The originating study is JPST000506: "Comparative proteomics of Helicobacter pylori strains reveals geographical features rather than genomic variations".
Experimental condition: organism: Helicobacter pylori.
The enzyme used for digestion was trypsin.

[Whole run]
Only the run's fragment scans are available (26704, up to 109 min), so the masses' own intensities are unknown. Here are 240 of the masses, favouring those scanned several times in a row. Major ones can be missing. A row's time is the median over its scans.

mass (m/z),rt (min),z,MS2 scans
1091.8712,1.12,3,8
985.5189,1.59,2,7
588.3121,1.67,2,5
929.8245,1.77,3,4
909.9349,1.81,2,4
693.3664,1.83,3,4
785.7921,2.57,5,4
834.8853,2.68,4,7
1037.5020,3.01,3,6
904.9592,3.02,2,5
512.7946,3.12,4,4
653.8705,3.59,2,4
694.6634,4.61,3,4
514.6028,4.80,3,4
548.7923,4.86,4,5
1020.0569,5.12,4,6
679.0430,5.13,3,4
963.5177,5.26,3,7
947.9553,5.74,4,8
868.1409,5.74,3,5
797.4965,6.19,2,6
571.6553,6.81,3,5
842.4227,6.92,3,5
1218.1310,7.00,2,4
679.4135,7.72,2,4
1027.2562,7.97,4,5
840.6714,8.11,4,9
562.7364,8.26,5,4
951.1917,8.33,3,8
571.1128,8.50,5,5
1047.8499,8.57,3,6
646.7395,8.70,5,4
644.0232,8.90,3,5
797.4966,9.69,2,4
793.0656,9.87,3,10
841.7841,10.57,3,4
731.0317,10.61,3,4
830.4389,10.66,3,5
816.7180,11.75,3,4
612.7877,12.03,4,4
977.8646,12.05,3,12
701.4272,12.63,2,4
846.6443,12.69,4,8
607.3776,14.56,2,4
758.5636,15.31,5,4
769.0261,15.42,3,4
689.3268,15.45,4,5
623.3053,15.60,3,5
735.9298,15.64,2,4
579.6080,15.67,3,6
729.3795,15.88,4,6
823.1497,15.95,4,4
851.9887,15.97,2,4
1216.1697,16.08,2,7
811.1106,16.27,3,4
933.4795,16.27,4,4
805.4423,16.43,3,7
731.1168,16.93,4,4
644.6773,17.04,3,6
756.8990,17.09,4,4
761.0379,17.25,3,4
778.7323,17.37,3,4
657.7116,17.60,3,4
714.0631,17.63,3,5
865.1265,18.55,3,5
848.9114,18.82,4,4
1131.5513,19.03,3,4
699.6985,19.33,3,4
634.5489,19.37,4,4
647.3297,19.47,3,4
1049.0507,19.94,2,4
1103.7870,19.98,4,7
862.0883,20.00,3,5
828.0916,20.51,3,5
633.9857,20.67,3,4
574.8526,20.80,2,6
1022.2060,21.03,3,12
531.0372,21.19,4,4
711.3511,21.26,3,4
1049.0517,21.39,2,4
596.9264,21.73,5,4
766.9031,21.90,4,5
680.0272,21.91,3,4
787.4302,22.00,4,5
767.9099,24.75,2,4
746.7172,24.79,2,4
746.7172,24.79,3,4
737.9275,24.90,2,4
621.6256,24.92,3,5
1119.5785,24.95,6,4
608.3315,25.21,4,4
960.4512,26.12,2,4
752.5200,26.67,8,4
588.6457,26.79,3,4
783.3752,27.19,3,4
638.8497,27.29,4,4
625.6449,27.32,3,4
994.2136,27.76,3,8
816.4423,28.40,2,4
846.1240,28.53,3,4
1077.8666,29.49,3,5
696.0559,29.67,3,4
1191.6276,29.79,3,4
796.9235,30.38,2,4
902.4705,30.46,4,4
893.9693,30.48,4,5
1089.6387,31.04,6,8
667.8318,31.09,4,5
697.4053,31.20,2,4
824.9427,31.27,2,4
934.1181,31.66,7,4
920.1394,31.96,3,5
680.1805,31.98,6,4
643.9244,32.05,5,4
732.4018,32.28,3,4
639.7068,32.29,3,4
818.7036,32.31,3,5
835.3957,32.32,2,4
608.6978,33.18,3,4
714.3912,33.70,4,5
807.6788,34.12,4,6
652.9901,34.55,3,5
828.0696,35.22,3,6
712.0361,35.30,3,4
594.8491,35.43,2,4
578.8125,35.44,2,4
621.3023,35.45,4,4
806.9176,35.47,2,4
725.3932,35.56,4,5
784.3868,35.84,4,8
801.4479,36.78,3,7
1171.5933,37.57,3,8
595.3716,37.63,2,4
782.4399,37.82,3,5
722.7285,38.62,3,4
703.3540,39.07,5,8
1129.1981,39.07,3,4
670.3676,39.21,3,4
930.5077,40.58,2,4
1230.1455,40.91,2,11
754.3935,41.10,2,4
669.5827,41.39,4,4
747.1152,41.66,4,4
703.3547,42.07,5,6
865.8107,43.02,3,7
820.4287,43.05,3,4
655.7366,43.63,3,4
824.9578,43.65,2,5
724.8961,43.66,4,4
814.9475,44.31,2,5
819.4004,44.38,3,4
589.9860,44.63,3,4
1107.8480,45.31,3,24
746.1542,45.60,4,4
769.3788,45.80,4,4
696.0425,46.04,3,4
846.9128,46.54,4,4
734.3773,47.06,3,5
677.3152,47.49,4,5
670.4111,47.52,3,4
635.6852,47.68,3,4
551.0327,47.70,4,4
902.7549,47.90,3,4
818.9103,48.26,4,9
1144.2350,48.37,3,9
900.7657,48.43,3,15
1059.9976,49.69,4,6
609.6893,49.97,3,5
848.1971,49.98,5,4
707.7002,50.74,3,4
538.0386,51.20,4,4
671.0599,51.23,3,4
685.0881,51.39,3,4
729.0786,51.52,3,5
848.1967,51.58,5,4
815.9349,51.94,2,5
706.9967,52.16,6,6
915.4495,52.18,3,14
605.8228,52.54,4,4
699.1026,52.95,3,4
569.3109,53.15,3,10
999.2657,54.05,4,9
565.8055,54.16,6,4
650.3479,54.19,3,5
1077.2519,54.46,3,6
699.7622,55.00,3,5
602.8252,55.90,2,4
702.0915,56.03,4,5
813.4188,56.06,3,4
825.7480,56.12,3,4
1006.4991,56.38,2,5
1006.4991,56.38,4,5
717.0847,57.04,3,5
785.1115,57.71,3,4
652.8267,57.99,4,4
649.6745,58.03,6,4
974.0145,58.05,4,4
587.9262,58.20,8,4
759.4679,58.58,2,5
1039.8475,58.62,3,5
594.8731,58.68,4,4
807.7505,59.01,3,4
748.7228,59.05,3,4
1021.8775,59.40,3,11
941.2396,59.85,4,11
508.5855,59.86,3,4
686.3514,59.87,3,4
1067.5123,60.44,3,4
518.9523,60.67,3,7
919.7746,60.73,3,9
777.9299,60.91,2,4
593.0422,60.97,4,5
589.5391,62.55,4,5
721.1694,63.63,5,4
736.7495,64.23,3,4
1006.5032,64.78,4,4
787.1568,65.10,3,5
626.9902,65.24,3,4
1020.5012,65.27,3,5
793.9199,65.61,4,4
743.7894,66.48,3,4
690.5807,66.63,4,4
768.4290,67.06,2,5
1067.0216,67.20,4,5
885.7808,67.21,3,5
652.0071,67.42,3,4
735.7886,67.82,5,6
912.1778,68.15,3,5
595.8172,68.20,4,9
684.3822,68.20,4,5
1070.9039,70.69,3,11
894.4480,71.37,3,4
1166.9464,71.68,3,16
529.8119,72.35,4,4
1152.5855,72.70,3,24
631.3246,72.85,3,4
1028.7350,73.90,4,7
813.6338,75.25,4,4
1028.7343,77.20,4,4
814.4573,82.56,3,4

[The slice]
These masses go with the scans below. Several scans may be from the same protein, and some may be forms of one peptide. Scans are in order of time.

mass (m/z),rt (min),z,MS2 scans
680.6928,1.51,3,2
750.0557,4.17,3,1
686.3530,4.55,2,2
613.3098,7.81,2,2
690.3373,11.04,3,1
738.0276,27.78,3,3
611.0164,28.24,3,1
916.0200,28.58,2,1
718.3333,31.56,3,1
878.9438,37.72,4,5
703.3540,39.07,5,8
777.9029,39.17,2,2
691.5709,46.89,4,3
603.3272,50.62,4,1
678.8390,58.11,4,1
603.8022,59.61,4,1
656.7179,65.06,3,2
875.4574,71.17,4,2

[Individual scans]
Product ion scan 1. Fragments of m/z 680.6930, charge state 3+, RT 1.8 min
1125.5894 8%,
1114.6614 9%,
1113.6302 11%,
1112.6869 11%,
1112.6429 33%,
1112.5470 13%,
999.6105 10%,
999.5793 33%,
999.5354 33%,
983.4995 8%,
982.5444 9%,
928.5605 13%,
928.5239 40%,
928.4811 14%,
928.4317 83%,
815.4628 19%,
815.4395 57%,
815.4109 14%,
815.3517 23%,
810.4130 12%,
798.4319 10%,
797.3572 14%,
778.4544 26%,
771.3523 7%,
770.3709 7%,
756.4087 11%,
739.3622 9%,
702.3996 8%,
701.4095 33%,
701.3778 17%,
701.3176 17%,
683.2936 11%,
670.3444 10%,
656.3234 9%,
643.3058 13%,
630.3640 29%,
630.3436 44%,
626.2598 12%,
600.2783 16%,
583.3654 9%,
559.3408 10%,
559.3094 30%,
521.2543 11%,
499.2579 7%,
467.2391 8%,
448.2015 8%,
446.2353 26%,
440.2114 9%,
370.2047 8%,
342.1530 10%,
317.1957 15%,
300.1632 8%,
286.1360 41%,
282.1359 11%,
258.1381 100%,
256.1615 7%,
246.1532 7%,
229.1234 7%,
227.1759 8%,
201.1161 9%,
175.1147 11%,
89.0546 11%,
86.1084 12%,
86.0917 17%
Ions assigned:
- 175.1147: y1
- 227.1759: int(LL)
- 229.1234: y2-NH3
- 246.1532: y2
- 256.1615: int(AAI)
- 258.1381: a2
- 286.1360: b2
- 300.1632: y3-NH3
- 317.1957: y3
- 370.2047: int(ALNA)
- 446.2353: y4
- 559.3094: y5
- 600.2783: b5
- 630.3640: y6
- 683.2936: b6-H2O
- 701.3176: b6
- 701.4095: y7
- 797.3572: b7-H2O
- 798.4319: y8-NH3
- 815.3517: b7
- 815.4395: y8
- 928.4317: b8
- 928.5239: y9
- 982.5444: y10-NH3
- 999.5793: y10
- 1112.5470: b10
- 1112.6429: y11
- 1113.6302: y11+i
Best candidate: [Carbamidomethyl]-DIADQTNLLALNAAIEAAR
Confidence: possible, 40%
Also possible: D[Carbamidomethyl]IADQTNLLALNAAIEAAR (unlikely, 20%); DIAD[Carbamidomethyl]QTNLLALNAAIEAAR (unlikely, 10%)
Same sequence; the site is what is uncertain.
Protein: Methyl-accepting chemotaxis protein (EGW01_07350, A0A3N5CDL4), if the peptide is right

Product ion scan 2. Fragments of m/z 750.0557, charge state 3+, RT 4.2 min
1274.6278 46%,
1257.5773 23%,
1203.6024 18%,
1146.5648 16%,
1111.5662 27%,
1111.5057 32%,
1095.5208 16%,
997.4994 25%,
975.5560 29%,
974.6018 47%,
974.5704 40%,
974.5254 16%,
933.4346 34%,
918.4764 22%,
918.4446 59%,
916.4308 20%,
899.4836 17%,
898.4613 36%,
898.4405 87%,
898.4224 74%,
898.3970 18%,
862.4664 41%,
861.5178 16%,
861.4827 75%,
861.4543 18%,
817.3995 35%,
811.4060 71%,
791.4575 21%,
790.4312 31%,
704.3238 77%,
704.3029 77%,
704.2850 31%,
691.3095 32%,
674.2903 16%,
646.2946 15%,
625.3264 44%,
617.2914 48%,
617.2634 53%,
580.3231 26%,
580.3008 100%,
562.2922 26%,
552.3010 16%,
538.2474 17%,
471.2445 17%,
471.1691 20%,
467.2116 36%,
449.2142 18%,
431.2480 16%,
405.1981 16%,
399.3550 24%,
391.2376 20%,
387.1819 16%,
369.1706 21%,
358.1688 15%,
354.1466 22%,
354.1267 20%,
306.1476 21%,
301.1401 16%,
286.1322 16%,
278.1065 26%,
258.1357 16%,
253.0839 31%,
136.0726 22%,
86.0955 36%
Ions assigned:
- 86.0955: immonium L/I
- 253.0839: b2
- 354.1466: b3
- 358.1688: int(NVSG)
- 369.1706: y6-NH3^2
- 391.2376: y3
- 431.2480: b8^2
- 449.2142: b4-H2O
- 467.2116: b4
- 562.2922: b5-H2O
- 580.3008: b5
- 625.3264: y5
- 790.4312: b7
- 811.4060: y7
- 861.4827: b8
- 898.4405: y8
- 974.5704: b9
- 997.4994: y9
- 1111.5662: y10
- 1257.5773: y11-NH3
- 1274.6278: y11
Best candidate: DHTLLPLALYNVSGEYAMLK
Confidence: confident, 99%
Also possible: none in contention
Protein: Delta-aminolevulinic acid dehydratase (BB468_06085, A0AB36S2Q9)
Another precursor seems to contribute: FWGSNVIEIGDLTISPDEEK/3 at m/z 750.37, with y3 405.1981, y6 704.3029, y7 817.3995, y8 918.4446, b8 933.4346, y10 1146.5648

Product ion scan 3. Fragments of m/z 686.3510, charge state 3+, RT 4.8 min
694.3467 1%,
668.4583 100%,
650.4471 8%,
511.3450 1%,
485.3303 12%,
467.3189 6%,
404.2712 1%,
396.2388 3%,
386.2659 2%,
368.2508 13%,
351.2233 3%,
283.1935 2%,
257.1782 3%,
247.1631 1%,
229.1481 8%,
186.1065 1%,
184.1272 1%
Ions assigned:
- 694.3467: y6
Best candidate: DNEAPIQAGALALVSFSEPK
Confidence: possible, 60%
Also possible: none in contention
Protein: Flagellar hook-basal body protein (HGK51_01810, A0ABD7CBW8), if the peptide is right

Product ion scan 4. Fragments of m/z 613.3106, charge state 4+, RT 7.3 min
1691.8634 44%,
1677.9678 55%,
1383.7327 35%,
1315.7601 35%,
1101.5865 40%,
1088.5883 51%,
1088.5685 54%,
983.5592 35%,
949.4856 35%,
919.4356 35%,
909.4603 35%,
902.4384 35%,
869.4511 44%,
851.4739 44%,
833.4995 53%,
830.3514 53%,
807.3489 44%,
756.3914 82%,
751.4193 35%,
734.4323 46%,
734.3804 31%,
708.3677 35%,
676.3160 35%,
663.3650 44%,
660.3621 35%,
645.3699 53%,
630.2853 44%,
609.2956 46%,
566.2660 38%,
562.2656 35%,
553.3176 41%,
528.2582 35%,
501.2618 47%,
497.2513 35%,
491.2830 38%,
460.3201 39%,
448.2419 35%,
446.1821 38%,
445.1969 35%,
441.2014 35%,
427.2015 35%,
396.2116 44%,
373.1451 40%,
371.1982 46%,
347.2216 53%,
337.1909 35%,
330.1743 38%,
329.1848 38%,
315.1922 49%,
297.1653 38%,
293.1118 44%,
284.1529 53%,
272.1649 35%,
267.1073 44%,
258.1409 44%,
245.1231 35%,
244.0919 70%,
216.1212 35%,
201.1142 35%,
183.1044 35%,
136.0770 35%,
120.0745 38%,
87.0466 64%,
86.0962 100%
Ions assigned: -
Best candidate: none found

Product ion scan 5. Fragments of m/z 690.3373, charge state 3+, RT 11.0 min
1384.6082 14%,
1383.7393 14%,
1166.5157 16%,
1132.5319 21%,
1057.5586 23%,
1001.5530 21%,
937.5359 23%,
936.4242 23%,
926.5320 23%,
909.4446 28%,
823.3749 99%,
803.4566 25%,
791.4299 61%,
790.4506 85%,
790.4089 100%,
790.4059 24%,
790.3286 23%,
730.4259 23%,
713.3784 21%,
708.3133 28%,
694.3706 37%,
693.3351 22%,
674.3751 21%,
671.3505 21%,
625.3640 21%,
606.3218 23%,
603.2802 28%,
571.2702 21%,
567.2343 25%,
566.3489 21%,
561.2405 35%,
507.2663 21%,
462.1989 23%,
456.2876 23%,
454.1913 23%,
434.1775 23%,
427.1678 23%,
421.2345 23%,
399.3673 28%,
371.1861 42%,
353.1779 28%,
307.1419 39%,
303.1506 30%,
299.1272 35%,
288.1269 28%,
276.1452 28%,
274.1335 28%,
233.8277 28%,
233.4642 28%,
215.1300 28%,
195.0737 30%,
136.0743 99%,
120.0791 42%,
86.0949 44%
Ions assigned:
- 86.0949: immonium L/I
- 120.0791: immonium F
- 274.1335: int(SVS)
- 307.1419: y2
- 371.1861: int(PSVS)
- 434.1775: a3
- 507.2663: y4
- 561.2405: b4
- 606.3218: y5
- 693.3351: y6
- 708.3133: b5
- 790.4089: y7
- 936.4242: b7
- 1166.5157: b9
Best candidate: [Carbamidomethyl]-MLC[Carbamidomethyl]VFDIETIPSVSLC[Carbamidomethyl]K
Confidence: likely, 65%
Also possible: M[Carbamidomethyl]LC[Carbamidomethyl]VFDIETIPSVSLC[Carbamidomethyl]K (unlikely, 5%)
Same sequence; the site is what is uncertain.
Protein: 3'-5' exonuclease (HGK51_03360, A0ABD7CCB3), if the peptide is right

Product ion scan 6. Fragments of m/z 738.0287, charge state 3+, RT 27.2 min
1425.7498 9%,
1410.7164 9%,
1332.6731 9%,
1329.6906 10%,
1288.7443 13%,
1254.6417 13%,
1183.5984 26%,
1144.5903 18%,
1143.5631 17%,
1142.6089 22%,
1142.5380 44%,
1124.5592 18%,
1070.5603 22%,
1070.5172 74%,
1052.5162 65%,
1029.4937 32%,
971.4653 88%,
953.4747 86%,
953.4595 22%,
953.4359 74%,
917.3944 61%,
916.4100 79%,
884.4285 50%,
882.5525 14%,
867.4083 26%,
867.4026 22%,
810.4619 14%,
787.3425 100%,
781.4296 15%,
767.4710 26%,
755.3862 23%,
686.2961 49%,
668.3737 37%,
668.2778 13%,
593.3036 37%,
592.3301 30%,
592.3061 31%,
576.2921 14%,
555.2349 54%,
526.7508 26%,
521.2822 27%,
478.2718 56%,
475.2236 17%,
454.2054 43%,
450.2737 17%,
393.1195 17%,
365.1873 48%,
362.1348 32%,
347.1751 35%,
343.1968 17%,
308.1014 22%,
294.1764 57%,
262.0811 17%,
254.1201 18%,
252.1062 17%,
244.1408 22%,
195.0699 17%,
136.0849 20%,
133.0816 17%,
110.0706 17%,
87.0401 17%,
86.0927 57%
Ions assigned:
- 110.0706: immonium H
- 252.1062: b2
- 262.0811: int(TC[Carbamidomethyl])
- 294.1764: y2
- 308.1014: int(C[Carbamidomethyl]F)
- 347.1751: b3-H2O
- 362.1348: int(ETM)
- 365.1873: b3
- 393.1195: int(MTC[Carbamidomethyl])
- 450.2737: a4
- 454.2054: y3
- 475.2236: int(LETM)
- 478.2718: b4
- 526.7508: b9-H2O^2
- 555.2349: y4
- 592.3061: b10^2
- 592.3301: b5
- 668.2778: y5-H2O
- 686.2961: y5
- 755.3862: b6
- 787.3425: y6
- 867.4026: b7-NH3
- 884.4285: b7
- 916.4100: y7
- 953.4359: b8-H2O
- 971.4653: b8
- 1029.4937: y8
- 1052.5162: b9-H2O
- 1070.5172: b9
- 1124.5592: y9-H2O
- 1142.5380: y9
- 1183.5984: b10
- 1425.7498: b12
Best candidate: HNLINYESVLLETMTC[Carbamidomethyl]FK
Confidence: confident, 99%
Also possible: none in contention
Protein: Delta-aminolevulinic acid dehydratase (BB468_06085, A0AB36S2Q9)

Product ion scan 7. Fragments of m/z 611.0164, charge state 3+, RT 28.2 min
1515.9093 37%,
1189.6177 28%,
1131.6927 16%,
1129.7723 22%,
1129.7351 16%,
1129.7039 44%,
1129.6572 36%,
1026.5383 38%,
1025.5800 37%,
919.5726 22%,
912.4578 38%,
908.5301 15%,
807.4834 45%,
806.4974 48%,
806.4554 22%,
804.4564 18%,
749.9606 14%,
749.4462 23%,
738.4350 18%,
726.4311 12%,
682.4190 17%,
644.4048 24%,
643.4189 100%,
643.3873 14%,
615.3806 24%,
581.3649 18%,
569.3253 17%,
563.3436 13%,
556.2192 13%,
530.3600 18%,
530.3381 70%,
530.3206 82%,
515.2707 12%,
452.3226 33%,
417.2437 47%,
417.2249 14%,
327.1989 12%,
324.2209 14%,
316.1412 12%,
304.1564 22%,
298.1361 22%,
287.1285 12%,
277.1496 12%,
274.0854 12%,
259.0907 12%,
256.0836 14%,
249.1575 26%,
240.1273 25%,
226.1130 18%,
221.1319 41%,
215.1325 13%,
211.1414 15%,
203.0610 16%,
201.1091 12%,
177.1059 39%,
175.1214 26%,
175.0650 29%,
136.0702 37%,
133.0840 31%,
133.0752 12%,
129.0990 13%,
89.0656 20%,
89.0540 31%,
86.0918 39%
Ions assigned:
- 175.0650: a2
- 175.1214: y1
- 203.0610: b2
- 287.1285: y2-NH3
- 298.1361: b3-H2O
- 304.1564: y2
- 316.1412: b3
- 417.2437: y3
- 452.3226: int(KPLL)
- 530.3381: y4
- 556.2192: b5-H2O
- 643.4189: y5
- 749.4462: y12-H2O^2
- 749.9606: y12-NH3^2
- 806.4554: y13-NH3^2
- 806.4974: y6
- 912.4578: b8
- 919.5726: y7
- 1025.5800: b9
- 1129.7039: y9
- 1515.9093: y12
Best candidate: DSLEEKPLLYLLLER
Confidence: confident, 99%
Also possible: none in contention
Protein: Uncharacterized protein (HGK51_01395, A0ABD7CAZ7)

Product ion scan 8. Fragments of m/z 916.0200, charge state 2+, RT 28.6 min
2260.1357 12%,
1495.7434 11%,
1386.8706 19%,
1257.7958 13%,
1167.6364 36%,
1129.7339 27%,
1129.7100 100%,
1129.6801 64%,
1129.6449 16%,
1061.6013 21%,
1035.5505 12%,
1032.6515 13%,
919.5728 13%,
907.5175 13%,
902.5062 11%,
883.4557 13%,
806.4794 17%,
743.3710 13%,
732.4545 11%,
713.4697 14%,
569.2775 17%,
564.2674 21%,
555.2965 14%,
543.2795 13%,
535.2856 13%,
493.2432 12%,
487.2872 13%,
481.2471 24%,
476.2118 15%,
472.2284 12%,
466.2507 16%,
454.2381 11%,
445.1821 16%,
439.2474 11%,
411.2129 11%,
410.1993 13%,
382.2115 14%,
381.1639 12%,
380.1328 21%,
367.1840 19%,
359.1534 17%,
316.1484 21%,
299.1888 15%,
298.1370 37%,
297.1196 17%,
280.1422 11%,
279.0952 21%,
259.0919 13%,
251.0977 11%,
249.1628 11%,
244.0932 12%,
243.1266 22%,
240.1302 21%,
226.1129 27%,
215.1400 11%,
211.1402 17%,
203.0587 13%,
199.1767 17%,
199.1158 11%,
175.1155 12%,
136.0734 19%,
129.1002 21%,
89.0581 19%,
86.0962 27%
The same neutral mass as scan 7, in a different charge state and at about the same time. Recurring here: scan 7's b2, b3, y1, y6, y7 and y9.
Ions assigned:
- 86.0962: immonium L/I
- 136.0734: immonium Y
- 175.1155: y1
- 203.0587: b2
- 298.1370: b3-H2O
- 316.1484: b3
- 445.1821: b4
- 487.2872: int(PLLY)
- 713.4697: int(PLLYLL)
- 806.4794: y6
- 902.5062: y7-NH3
- 907.5175: prec-NH3^2
- 919.5728: y7
- 1032.6515: y8
- 1129.7100: y9
- 1257.7958: y10
- 1386.8706: y11
Best candidate: DSLEEKPLLYLLLER
Confidence: confident, 99%
Also possible: none in contention
Protein: Uncharacterized protein (HGK51_01395, A0ABD7CAZ7)

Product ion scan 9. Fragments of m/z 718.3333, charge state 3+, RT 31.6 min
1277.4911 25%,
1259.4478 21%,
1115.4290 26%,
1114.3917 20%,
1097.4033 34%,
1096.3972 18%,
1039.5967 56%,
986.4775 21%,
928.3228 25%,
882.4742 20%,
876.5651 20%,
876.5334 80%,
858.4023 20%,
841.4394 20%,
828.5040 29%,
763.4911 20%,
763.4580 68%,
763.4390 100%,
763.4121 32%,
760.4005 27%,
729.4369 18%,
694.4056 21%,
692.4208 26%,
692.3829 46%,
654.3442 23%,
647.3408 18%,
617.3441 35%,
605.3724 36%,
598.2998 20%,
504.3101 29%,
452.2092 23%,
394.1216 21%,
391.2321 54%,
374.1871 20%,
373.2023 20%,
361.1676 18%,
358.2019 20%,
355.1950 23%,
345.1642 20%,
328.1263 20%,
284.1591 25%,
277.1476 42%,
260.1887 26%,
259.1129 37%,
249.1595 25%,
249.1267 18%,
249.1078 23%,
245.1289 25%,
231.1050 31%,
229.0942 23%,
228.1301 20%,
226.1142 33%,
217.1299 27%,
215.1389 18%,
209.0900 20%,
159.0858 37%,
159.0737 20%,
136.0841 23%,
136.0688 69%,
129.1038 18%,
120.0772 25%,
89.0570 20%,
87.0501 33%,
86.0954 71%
Ions assigned:
- 86.0954: immonium L/I
- 120.0772: immonium F
- 129.1038: y1-H2O
- 249.1267: a2
- 259.1129: b2-H2O
- 260.1887: y2
- 373.2023: y7-H2O^2
- 391.2321: y3
- 394.1216: int(YDD)
- 504.3101: y4
- 605.3724: y5
- 692.3829: y6
- 763.4390: y7
- 858.4023: y14-NH3^2
- 876.5334: y8
- 928.3228: b8
- 1039.5967: y9
- 1096.3972: b9-H2O
- 1097.4033: b9-NH3
- 1114.3917: b9
- 1259.4478: b10-H2O
- 1277.4911: b10
Best candidate: EFSGNYDDWYIASTLMIK
Confidence: confident, 99%
Also possible: none in contention
Protein: Probable ATP-binding protein YbiT (HG562_02675, A0AAE7TSG8)

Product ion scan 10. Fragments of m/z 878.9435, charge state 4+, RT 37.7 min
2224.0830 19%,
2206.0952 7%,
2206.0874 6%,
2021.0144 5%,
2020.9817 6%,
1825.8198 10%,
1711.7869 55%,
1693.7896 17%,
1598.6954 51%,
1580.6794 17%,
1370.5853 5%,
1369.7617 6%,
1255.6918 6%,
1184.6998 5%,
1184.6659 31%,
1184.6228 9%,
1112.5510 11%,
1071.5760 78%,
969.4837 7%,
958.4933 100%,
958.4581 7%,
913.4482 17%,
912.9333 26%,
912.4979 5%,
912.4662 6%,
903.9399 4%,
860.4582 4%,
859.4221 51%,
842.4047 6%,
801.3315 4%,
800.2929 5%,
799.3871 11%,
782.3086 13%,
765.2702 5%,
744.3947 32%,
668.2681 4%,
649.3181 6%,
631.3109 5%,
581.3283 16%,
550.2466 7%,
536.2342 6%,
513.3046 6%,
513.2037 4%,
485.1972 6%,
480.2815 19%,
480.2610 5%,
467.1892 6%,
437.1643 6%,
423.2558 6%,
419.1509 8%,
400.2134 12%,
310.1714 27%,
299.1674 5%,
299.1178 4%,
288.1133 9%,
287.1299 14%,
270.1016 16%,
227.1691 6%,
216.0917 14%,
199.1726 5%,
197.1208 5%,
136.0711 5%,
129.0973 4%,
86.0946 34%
Ions assigned:
- 86.0946: immonium L/I
- 631.3109: b5-H2O
- 649.3181: b5
- 744.3947: b6-H2O
- 859.4221: b7-H2O
- 1112.5510: y20-H2O^2
- 1370.5853: b12
Best candidate: SLFDWLDFASSTIIMPLGGMATFIFM[Oxidation]GWVLK via the M+2 peak
Confidence: unlikely, 25%
Also possible: SLFDWLDFASSTIIMPLGGM[Oxidation]ATFIFMGWVLK via the M+2 peak (unlikely, 15%); GYFIDTC[Carbamidomethyl]LELMLLYSPLLFLYYPYTIYK (unlikely, 15%); SLFDWLDFASSTIIM[Oxidation]PLGGMATFIFMGWVLK via the M+2 peak (unlikely, 5%)
Protein: Transporter (BB468_07275, A0AB36S2B6), if the peptide is right

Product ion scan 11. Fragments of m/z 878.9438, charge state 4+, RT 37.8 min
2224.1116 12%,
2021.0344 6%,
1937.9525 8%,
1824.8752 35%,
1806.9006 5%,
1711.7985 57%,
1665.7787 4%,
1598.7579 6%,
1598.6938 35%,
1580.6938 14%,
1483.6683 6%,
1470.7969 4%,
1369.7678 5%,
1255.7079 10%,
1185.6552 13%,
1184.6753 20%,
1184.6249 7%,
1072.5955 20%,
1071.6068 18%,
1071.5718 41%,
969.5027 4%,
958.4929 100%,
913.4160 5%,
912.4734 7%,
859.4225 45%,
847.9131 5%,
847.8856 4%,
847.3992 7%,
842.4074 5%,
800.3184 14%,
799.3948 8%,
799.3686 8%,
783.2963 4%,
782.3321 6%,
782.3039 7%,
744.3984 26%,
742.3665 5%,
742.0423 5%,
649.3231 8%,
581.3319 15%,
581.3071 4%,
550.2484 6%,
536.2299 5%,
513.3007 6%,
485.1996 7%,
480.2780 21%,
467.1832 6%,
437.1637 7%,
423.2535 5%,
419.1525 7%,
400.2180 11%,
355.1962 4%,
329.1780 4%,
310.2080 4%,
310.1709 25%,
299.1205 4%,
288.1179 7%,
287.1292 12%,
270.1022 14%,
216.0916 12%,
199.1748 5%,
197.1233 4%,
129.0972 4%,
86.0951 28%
Ions assigned:
- 86.0951: immonium L/I
- 329.1780: int(ISQ)
- 744.3984: y6
- 842.4074: y7-NH3
- 859.4225: y7
- 958.4929: y8
- 1071.5718: y9
- 1184.6753: y10
Best candidate: YDAILEKQGSHIDISQMGIDNLIVDEAHLFK
Confidence: unlikely, 35%
Also possible: none in contention
Protein: a variant or close relative of Adenine specific DNA methyltransferase (NCTC13094_01124, A0A377RZD7), if the peptide is right

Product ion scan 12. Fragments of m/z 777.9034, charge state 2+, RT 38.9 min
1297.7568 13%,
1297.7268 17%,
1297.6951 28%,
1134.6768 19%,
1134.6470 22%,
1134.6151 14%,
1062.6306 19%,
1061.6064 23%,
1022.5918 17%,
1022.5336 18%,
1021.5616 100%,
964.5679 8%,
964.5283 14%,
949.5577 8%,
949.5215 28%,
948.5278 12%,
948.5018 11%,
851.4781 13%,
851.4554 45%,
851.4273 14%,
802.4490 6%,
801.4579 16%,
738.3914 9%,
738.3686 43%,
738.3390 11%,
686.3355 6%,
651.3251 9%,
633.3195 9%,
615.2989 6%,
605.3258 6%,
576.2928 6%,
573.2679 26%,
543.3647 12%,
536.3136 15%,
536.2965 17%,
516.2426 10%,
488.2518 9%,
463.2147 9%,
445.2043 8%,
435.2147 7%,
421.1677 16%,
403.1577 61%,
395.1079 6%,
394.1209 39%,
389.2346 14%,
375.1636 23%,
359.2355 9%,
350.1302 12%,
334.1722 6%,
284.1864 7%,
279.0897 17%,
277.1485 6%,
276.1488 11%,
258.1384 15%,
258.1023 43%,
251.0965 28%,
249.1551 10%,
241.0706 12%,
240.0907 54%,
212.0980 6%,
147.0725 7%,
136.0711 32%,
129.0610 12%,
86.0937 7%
Ions assigned:
- 86.0937: immonium L/I
- 240.0907: b2-H2O
- 249.1551: int(YL-CO)
- 258.1023: b2
- 258.1384: y2-H2O
- 276.1488: y2
- 277.1485: int(YL)
- 334.1722: int(YLG)
- 350.1302: int(SDF)
- 389.2346: y3
- 403.1577: b3-H2O
- 421.1677: b3
- 463.2147: int(LSDF)
- 516.2426: b4-H2O
- 536.3136: y4
- 573.2679: b5-H2O
- 633.3195: y5-H2O
- 651.3251: y5
- 686.3355: b6-H2O
- 738.3686: y6
- 851.4554: y7
- 964.5283: y8
- 1021.5616: y9
- 1134.6470: y10
- 1297.6951: y11
Best candidate: EQYLGLLSDFLEK
Confidence: confident, 99%
Also possible: none in contention
Protein: 3'-5' exonuclease (HGK51_03360, A0ABD7CCB3)

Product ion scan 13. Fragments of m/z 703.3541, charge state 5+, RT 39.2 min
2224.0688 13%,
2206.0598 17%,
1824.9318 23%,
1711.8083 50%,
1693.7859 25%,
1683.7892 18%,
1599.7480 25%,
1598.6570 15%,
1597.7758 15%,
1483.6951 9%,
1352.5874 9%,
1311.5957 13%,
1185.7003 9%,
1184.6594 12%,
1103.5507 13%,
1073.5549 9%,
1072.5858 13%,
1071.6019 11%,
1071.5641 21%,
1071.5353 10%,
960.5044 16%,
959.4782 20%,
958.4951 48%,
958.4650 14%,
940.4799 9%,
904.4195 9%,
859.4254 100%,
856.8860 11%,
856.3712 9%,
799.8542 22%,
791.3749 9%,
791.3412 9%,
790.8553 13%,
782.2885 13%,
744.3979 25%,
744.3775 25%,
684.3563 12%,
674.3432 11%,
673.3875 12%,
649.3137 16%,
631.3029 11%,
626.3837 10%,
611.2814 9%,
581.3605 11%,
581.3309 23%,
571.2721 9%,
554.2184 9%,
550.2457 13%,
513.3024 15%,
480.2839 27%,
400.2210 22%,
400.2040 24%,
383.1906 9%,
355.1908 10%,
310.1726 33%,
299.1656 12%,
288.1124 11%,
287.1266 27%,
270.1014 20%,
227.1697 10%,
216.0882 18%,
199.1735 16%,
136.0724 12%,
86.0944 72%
Ions assigned:
- 86.0944: immonium L/I
- 960.5044: b11
- 1073.5549: b12
- 1483.6951: y15
Best candidate: GGVALHPGDGVIHTWLNRM[Oxidation]GLPDTLGTGGDSHTR via the M+2 peak
Confidence: unlikely, 20%
Also possible: SLFDWLDFASSTIIMPLGGMATFIFM[Oxidation]GWVLK via the M+2 peak (unlikely, 15%); SLFDWLDFASSTIIMPLGGM[Oxidation]ATFIFMGWVLK via the M+2 peak (unlikely, 10%); SLFDWLDFASSTIIM[Oxidation]PLGGMATFIFMGWVLK via the M+2 peak (unlikely, 10%)

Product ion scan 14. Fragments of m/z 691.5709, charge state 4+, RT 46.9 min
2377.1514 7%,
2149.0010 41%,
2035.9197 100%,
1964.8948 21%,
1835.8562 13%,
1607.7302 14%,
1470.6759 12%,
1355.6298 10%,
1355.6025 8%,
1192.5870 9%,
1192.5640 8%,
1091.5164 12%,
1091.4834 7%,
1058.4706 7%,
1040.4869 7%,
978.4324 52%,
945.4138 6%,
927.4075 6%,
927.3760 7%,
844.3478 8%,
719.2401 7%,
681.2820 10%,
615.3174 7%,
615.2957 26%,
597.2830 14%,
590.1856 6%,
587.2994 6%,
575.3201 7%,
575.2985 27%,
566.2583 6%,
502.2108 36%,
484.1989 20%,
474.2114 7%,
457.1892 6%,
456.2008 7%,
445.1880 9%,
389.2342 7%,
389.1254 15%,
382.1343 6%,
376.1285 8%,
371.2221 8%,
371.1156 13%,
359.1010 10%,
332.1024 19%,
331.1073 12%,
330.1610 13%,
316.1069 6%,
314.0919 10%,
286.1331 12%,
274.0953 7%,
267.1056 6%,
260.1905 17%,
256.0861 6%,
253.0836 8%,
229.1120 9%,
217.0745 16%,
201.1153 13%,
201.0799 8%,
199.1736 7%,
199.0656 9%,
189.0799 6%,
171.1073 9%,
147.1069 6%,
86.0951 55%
Ions assigned: -
Best candidate: none found

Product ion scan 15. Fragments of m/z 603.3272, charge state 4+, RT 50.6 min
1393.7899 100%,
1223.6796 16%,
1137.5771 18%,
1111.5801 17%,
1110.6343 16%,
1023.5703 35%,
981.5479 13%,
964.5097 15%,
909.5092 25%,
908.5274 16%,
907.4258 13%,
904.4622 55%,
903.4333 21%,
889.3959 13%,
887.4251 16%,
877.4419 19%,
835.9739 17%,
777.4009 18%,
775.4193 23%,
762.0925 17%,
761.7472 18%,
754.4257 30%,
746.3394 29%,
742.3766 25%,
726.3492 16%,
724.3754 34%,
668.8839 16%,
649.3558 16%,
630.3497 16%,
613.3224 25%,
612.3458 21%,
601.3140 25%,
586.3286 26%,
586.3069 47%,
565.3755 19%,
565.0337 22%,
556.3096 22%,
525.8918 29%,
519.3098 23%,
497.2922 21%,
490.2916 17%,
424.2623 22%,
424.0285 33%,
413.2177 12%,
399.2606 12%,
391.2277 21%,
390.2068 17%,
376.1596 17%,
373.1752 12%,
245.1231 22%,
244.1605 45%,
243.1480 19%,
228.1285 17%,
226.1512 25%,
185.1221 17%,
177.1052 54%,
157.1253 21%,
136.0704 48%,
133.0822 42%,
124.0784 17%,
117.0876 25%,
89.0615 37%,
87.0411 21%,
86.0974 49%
Ions assigned:
- 86.0974: immonium L/I
- 244.1605: y2
- 390.2068: int(FLE)
- 391.2277: y3
- 519.3098: y4
- 612.3458: y10^2
- 613.3224: b6
- 630.3497: y5-H2O
- 668.8839: y11^2
- 724.3754: b7-NH3
- 887.4251: b8-NH3
- 904.4622: b8
- 908.5274: y7
- 1023.5703: y8
- 1110.6343: y9
- 1223.6796: y10
- 1393.7899: y12
Best candidate: GALNKEQYLGLLSDFLEKFPK
Confidence: confident, 99%
Also possible: none in contention
Protein: 3'-5' exonuclease (HGK51_03360, A0ABD7CCB3)

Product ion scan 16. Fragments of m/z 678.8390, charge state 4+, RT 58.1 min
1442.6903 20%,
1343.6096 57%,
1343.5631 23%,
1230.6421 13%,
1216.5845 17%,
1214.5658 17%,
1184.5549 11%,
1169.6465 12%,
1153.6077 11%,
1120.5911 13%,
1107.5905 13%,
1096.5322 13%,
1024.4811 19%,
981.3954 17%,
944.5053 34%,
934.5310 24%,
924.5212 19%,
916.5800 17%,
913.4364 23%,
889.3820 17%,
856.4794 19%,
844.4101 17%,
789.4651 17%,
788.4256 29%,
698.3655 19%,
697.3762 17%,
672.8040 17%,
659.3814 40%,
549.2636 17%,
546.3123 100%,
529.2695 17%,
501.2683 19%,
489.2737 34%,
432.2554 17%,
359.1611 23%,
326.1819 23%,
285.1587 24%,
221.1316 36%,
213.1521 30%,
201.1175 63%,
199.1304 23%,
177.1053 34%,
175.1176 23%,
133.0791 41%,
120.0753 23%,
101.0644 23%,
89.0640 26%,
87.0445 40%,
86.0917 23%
Ions assigned: -
Best candidate: unidentified

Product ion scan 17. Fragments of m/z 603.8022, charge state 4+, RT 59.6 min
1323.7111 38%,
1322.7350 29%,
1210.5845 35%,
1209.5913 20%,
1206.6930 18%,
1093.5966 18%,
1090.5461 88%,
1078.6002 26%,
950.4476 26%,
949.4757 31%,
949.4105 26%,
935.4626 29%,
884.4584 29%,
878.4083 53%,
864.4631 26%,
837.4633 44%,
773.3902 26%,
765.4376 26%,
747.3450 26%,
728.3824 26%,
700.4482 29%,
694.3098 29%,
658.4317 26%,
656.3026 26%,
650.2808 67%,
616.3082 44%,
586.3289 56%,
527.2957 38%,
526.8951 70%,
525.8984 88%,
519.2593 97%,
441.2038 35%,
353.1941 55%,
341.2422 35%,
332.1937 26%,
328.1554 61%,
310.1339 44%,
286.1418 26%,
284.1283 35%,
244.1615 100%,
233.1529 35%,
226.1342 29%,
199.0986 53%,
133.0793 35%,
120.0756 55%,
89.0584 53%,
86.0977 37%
Ions assigned:
- 86.0977: immonium L/I
- 244.1615: y2
- 332.1937: int(AFL)
- 341.2422: b3
- 519.2593: y5
- 616.3082: b5
- 650.2808: y6
- 864.4631: y8
- 878.4083: b7
- 949.4757: b8
- 1090.5461: y10
- 1209.5913: b10
Best candidate: KVLC[Carbamidomethyl]DFDAFLLPETLMSGMPK
Confidence: confident, 99%
Also possible: none in contention
Protein: Uncharacterized protein (BB406_06015, A0A1V3AR19)

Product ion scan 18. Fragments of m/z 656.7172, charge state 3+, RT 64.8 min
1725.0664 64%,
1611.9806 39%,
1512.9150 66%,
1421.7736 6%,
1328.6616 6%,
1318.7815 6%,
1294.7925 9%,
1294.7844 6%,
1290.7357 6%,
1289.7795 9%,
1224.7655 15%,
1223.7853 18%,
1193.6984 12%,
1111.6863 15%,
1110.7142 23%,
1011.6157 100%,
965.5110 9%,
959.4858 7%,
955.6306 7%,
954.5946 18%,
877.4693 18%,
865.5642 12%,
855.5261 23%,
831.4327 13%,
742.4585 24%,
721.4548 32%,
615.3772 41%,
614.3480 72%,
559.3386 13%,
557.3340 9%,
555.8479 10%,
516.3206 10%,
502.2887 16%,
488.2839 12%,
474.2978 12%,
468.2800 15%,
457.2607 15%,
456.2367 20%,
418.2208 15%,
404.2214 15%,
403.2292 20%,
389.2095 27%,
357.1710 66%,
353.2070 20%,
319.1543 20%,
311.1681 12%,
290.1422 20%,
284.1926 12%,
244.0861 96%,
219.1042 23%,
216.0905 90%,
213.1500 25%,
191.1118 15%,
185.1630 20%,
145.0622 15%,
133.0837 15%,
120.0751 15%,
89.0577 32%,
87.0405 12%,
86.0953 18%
Ions assigned:
- 86.0953: immonium L/I
- 145.0622: a1
- 216.0905: a2
- 244.0861: b2
- 284.1926: int(ALV)
- 319.1543: y3
- 357.1710: b3
- 403.2292: int(AFAL)
- 418.2208: y4
- 456.2367: b4
- 555.8479: y11^2
- 614.3480: y6
- 721.4548: y14^2
- 742.4585: y7
- 855.5261: y8
- 954.5946: y9
- 1011.6157: y10
- 1110.7142: y11
- 1223.7853: y12
- 1294.7925: y13
- 1512.9150: y15
- 1611.9806: y16
- 1725.0664: y17
Best candidate: [Carbamidomethyl]-DALVAFALVGVLKPVVGDK
Confidence: possible, 55%
Also possible: D[Carbamidomethyl]ALVAFALVGVLKPVVGDK (unlikely, 15%)
Same sequence; the site is what is uncertain.
Protein: D-3-phosphoglycerate dehydrogenase (BIZ48_05535, A0A1Q9J8Q1), if the peptide is right

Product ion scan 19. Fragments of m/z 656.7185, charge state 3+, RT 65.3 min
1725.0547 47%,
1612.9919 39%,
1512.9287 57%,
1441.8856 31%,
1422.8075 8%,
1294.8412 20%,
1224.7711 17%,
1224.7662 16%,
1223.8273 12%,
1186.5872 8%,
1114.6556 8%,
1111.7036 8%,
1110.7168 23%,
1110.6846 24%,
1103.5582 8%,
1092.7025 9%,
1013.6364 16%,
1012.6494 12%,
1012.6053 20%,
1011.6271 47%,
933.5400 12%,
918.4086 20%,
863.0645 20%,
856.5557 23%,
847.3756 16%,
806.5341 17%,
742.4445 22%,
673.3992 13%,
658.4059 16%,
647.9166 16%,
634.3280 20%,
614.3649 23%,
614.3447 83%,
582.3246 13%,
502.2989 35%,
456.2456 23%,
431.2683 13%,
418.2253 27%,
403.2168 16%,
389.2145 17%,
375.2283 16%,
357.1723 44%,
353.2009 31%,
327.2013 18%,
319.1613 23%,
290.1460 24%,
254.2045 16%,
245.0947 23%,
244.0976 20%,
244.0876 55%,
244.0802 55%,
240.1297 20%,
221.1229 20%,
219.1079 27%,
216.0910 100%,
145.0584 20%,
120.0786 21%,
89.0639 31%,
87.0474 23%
Ions assigned:
- 120.0786: immonium F
- 145.0584: a1
- 216.0910: a2
- 244.0976: b2
- 290.1460: int(AFA)
- 319.1613: y3
- 357.1723: b3
- 389.2145: int(VAFA)
- 418.2253: y4
- 431.2683: int(LVAF)
- 456.2456: b4
- 614.3447: y6
- 647.9166: y13^2
- 742.4445: y7
- 863.0645: y17^2
- 1011.6271: y10
- 1092.7025: y11-H2O
- 1110.6846: y11
- 1111.7036: y11+i
- 1294.8412: y13
- 1441.8856: y14
- 1512.9287: y15
- 1725.0547: y17
Best candidate: [Carbamidomethyl]-DALVAFALVGVLKPVVGDK
Confidence: possible, 45%
Also possible: D[Carbamidomethyl]ALVAFALVGVLKPVVGDK (unlikely, 20%)
Same sequence; the site is what is uncertain.
Protein: D-3-phosphoglycerate dehydrogenase (BIZ48_05535, A0A1Q9J8Q1), if the peptide is right

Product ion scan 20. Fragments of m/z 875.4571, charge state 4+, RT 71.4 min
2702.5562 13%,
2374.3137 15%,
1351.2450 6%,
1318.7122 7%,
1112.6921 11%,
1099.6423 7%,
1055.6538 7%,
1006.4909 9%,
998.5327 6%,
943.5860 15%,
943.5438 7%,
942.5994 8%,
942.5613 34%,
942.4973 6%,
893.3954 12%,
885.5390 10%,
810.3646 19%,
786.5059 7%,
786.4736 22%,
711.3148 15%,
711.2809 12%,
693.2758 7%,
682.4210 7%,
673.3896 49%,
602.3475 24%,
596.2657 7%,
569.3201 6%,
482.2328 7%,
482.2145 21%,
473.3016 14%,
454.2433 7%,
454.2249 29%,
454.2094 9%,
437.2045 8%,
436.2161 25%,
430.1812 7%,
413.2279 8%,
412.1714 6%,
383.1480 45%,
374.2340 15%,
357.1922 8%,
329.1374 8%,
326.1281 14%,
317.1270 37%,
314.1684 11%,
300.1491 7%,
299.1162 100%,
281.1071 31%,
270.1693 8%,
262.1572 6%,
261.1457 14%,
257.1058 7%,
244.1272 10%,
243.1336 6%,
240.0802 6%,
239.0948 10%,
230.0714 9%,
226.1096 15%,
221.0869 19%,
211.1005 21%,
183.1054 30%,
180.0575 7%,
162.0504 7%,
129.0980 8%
Ions assigned: -
Best candidate: unidentified

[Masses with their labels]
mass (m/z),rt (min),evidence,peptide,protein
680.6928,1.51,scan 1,[Carbamidomethyl]-DIADQTNLLALNAAIEAAR (only a guess),"Methyl-accepting chemotaxis protein (A0A3N5CDL4), if the peptide is right"
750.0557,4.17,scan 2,DHTLLPLALYNVSGEYAMLK,Delta-aminolevulinic acid dehydratase (A0AB36S2Q9)
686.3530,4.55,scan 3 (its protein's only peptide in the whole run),DNEAPIQAGALALVSFSEPK (uncertain),"Flagellar hook-basal body protein (A0ABD7CBW8), if the peptide is right (rests on one peptide)"
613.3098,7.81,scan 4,unassigned,-
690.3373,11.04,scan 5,[Carbamidomethyl]-MLC[Carbamidomethyl]VFDIETIPSVSLC[Carbamidomethyl]K (uncertain),"3'-5' exonuclease (A0ABD7CCB3), if the peptide is right"
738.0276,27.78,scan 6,HNLINYESVLLETMTC[Carbamidomethyl]FK,Delta-aminolevulinic acid dehydratase (A0AB36S2Q9)
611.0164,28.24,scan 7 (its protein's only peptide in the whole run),DSLEEKPLLYLLLER,Uncharacterized protein (A0ABD7CAZ7) (rests on one peptide)
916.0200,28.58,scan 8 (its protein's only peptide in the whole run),DSLEEKPLLYLLLER,Uncharacterized protein (A0ABD7CAZ7) (rests on one peptide)
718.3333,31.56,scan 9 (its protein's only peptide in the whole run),EFSGNYDDWYIASTLMIK,Probable ATP-binding protein YbiT (A0AAE7TSG8) (rests on one peptide)
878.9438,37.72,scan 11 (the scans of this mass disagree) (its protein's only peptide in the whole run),YDAILEKQGSHIDISQMGIDNLIVDEAHLFK (only a guess),"a variant or close relative of Adenine specific DNA methyltransferase (A0A377RZD7), if the peptide is right (rests on one peptide)"
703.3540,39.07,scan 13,GGVALHPGDGVIHTWLNRM[Oxidation]GLPDTLGTGGDSHTR via the M+2 peak (only a guess),-
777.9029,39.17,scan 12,EQYLGLLSDFLEK,3'-5' exonuclease (A0ABD7CCB3)
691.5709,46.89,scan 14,unassigned,-
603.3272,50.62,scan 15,GALNKEQYLGLLSDFLEKFPK,3'-5' exonuclease (A0ABD7CCB3)
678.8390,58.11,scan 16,unassigned,-
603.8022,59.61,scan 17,KVLC[Carbamidomethyl]DFDAFLLPETLMSGMPK,Uncharacterized protein (A0A1V3AR19)
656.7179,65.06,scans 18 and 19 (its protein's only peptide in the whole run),[Carbamidomethyl]-DALVAFALVGVLKPVVGDK (uncertain),"D-3-phosphoglycerate dehydrogenase (A0A1Q9J8Q1), if the peptide is right (rests on one peptide)"
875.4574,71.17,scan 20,unassigned,-

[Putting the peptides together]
- Scans 2 and 6: 2 peptides of Delta-aminolevulinic acid dehydratase (BB468_06085, A0AB36S2Q9). These scans cover residues 260-279 and 284-301 of its 323 residues.
- Scans 12 and 15: 2 peptides of 3'-5' exonuclease (HGK51_03360, A0ABD7CCB3). These scans cover residues 230-250 of its 270 residues. Scan 5 may belong here too.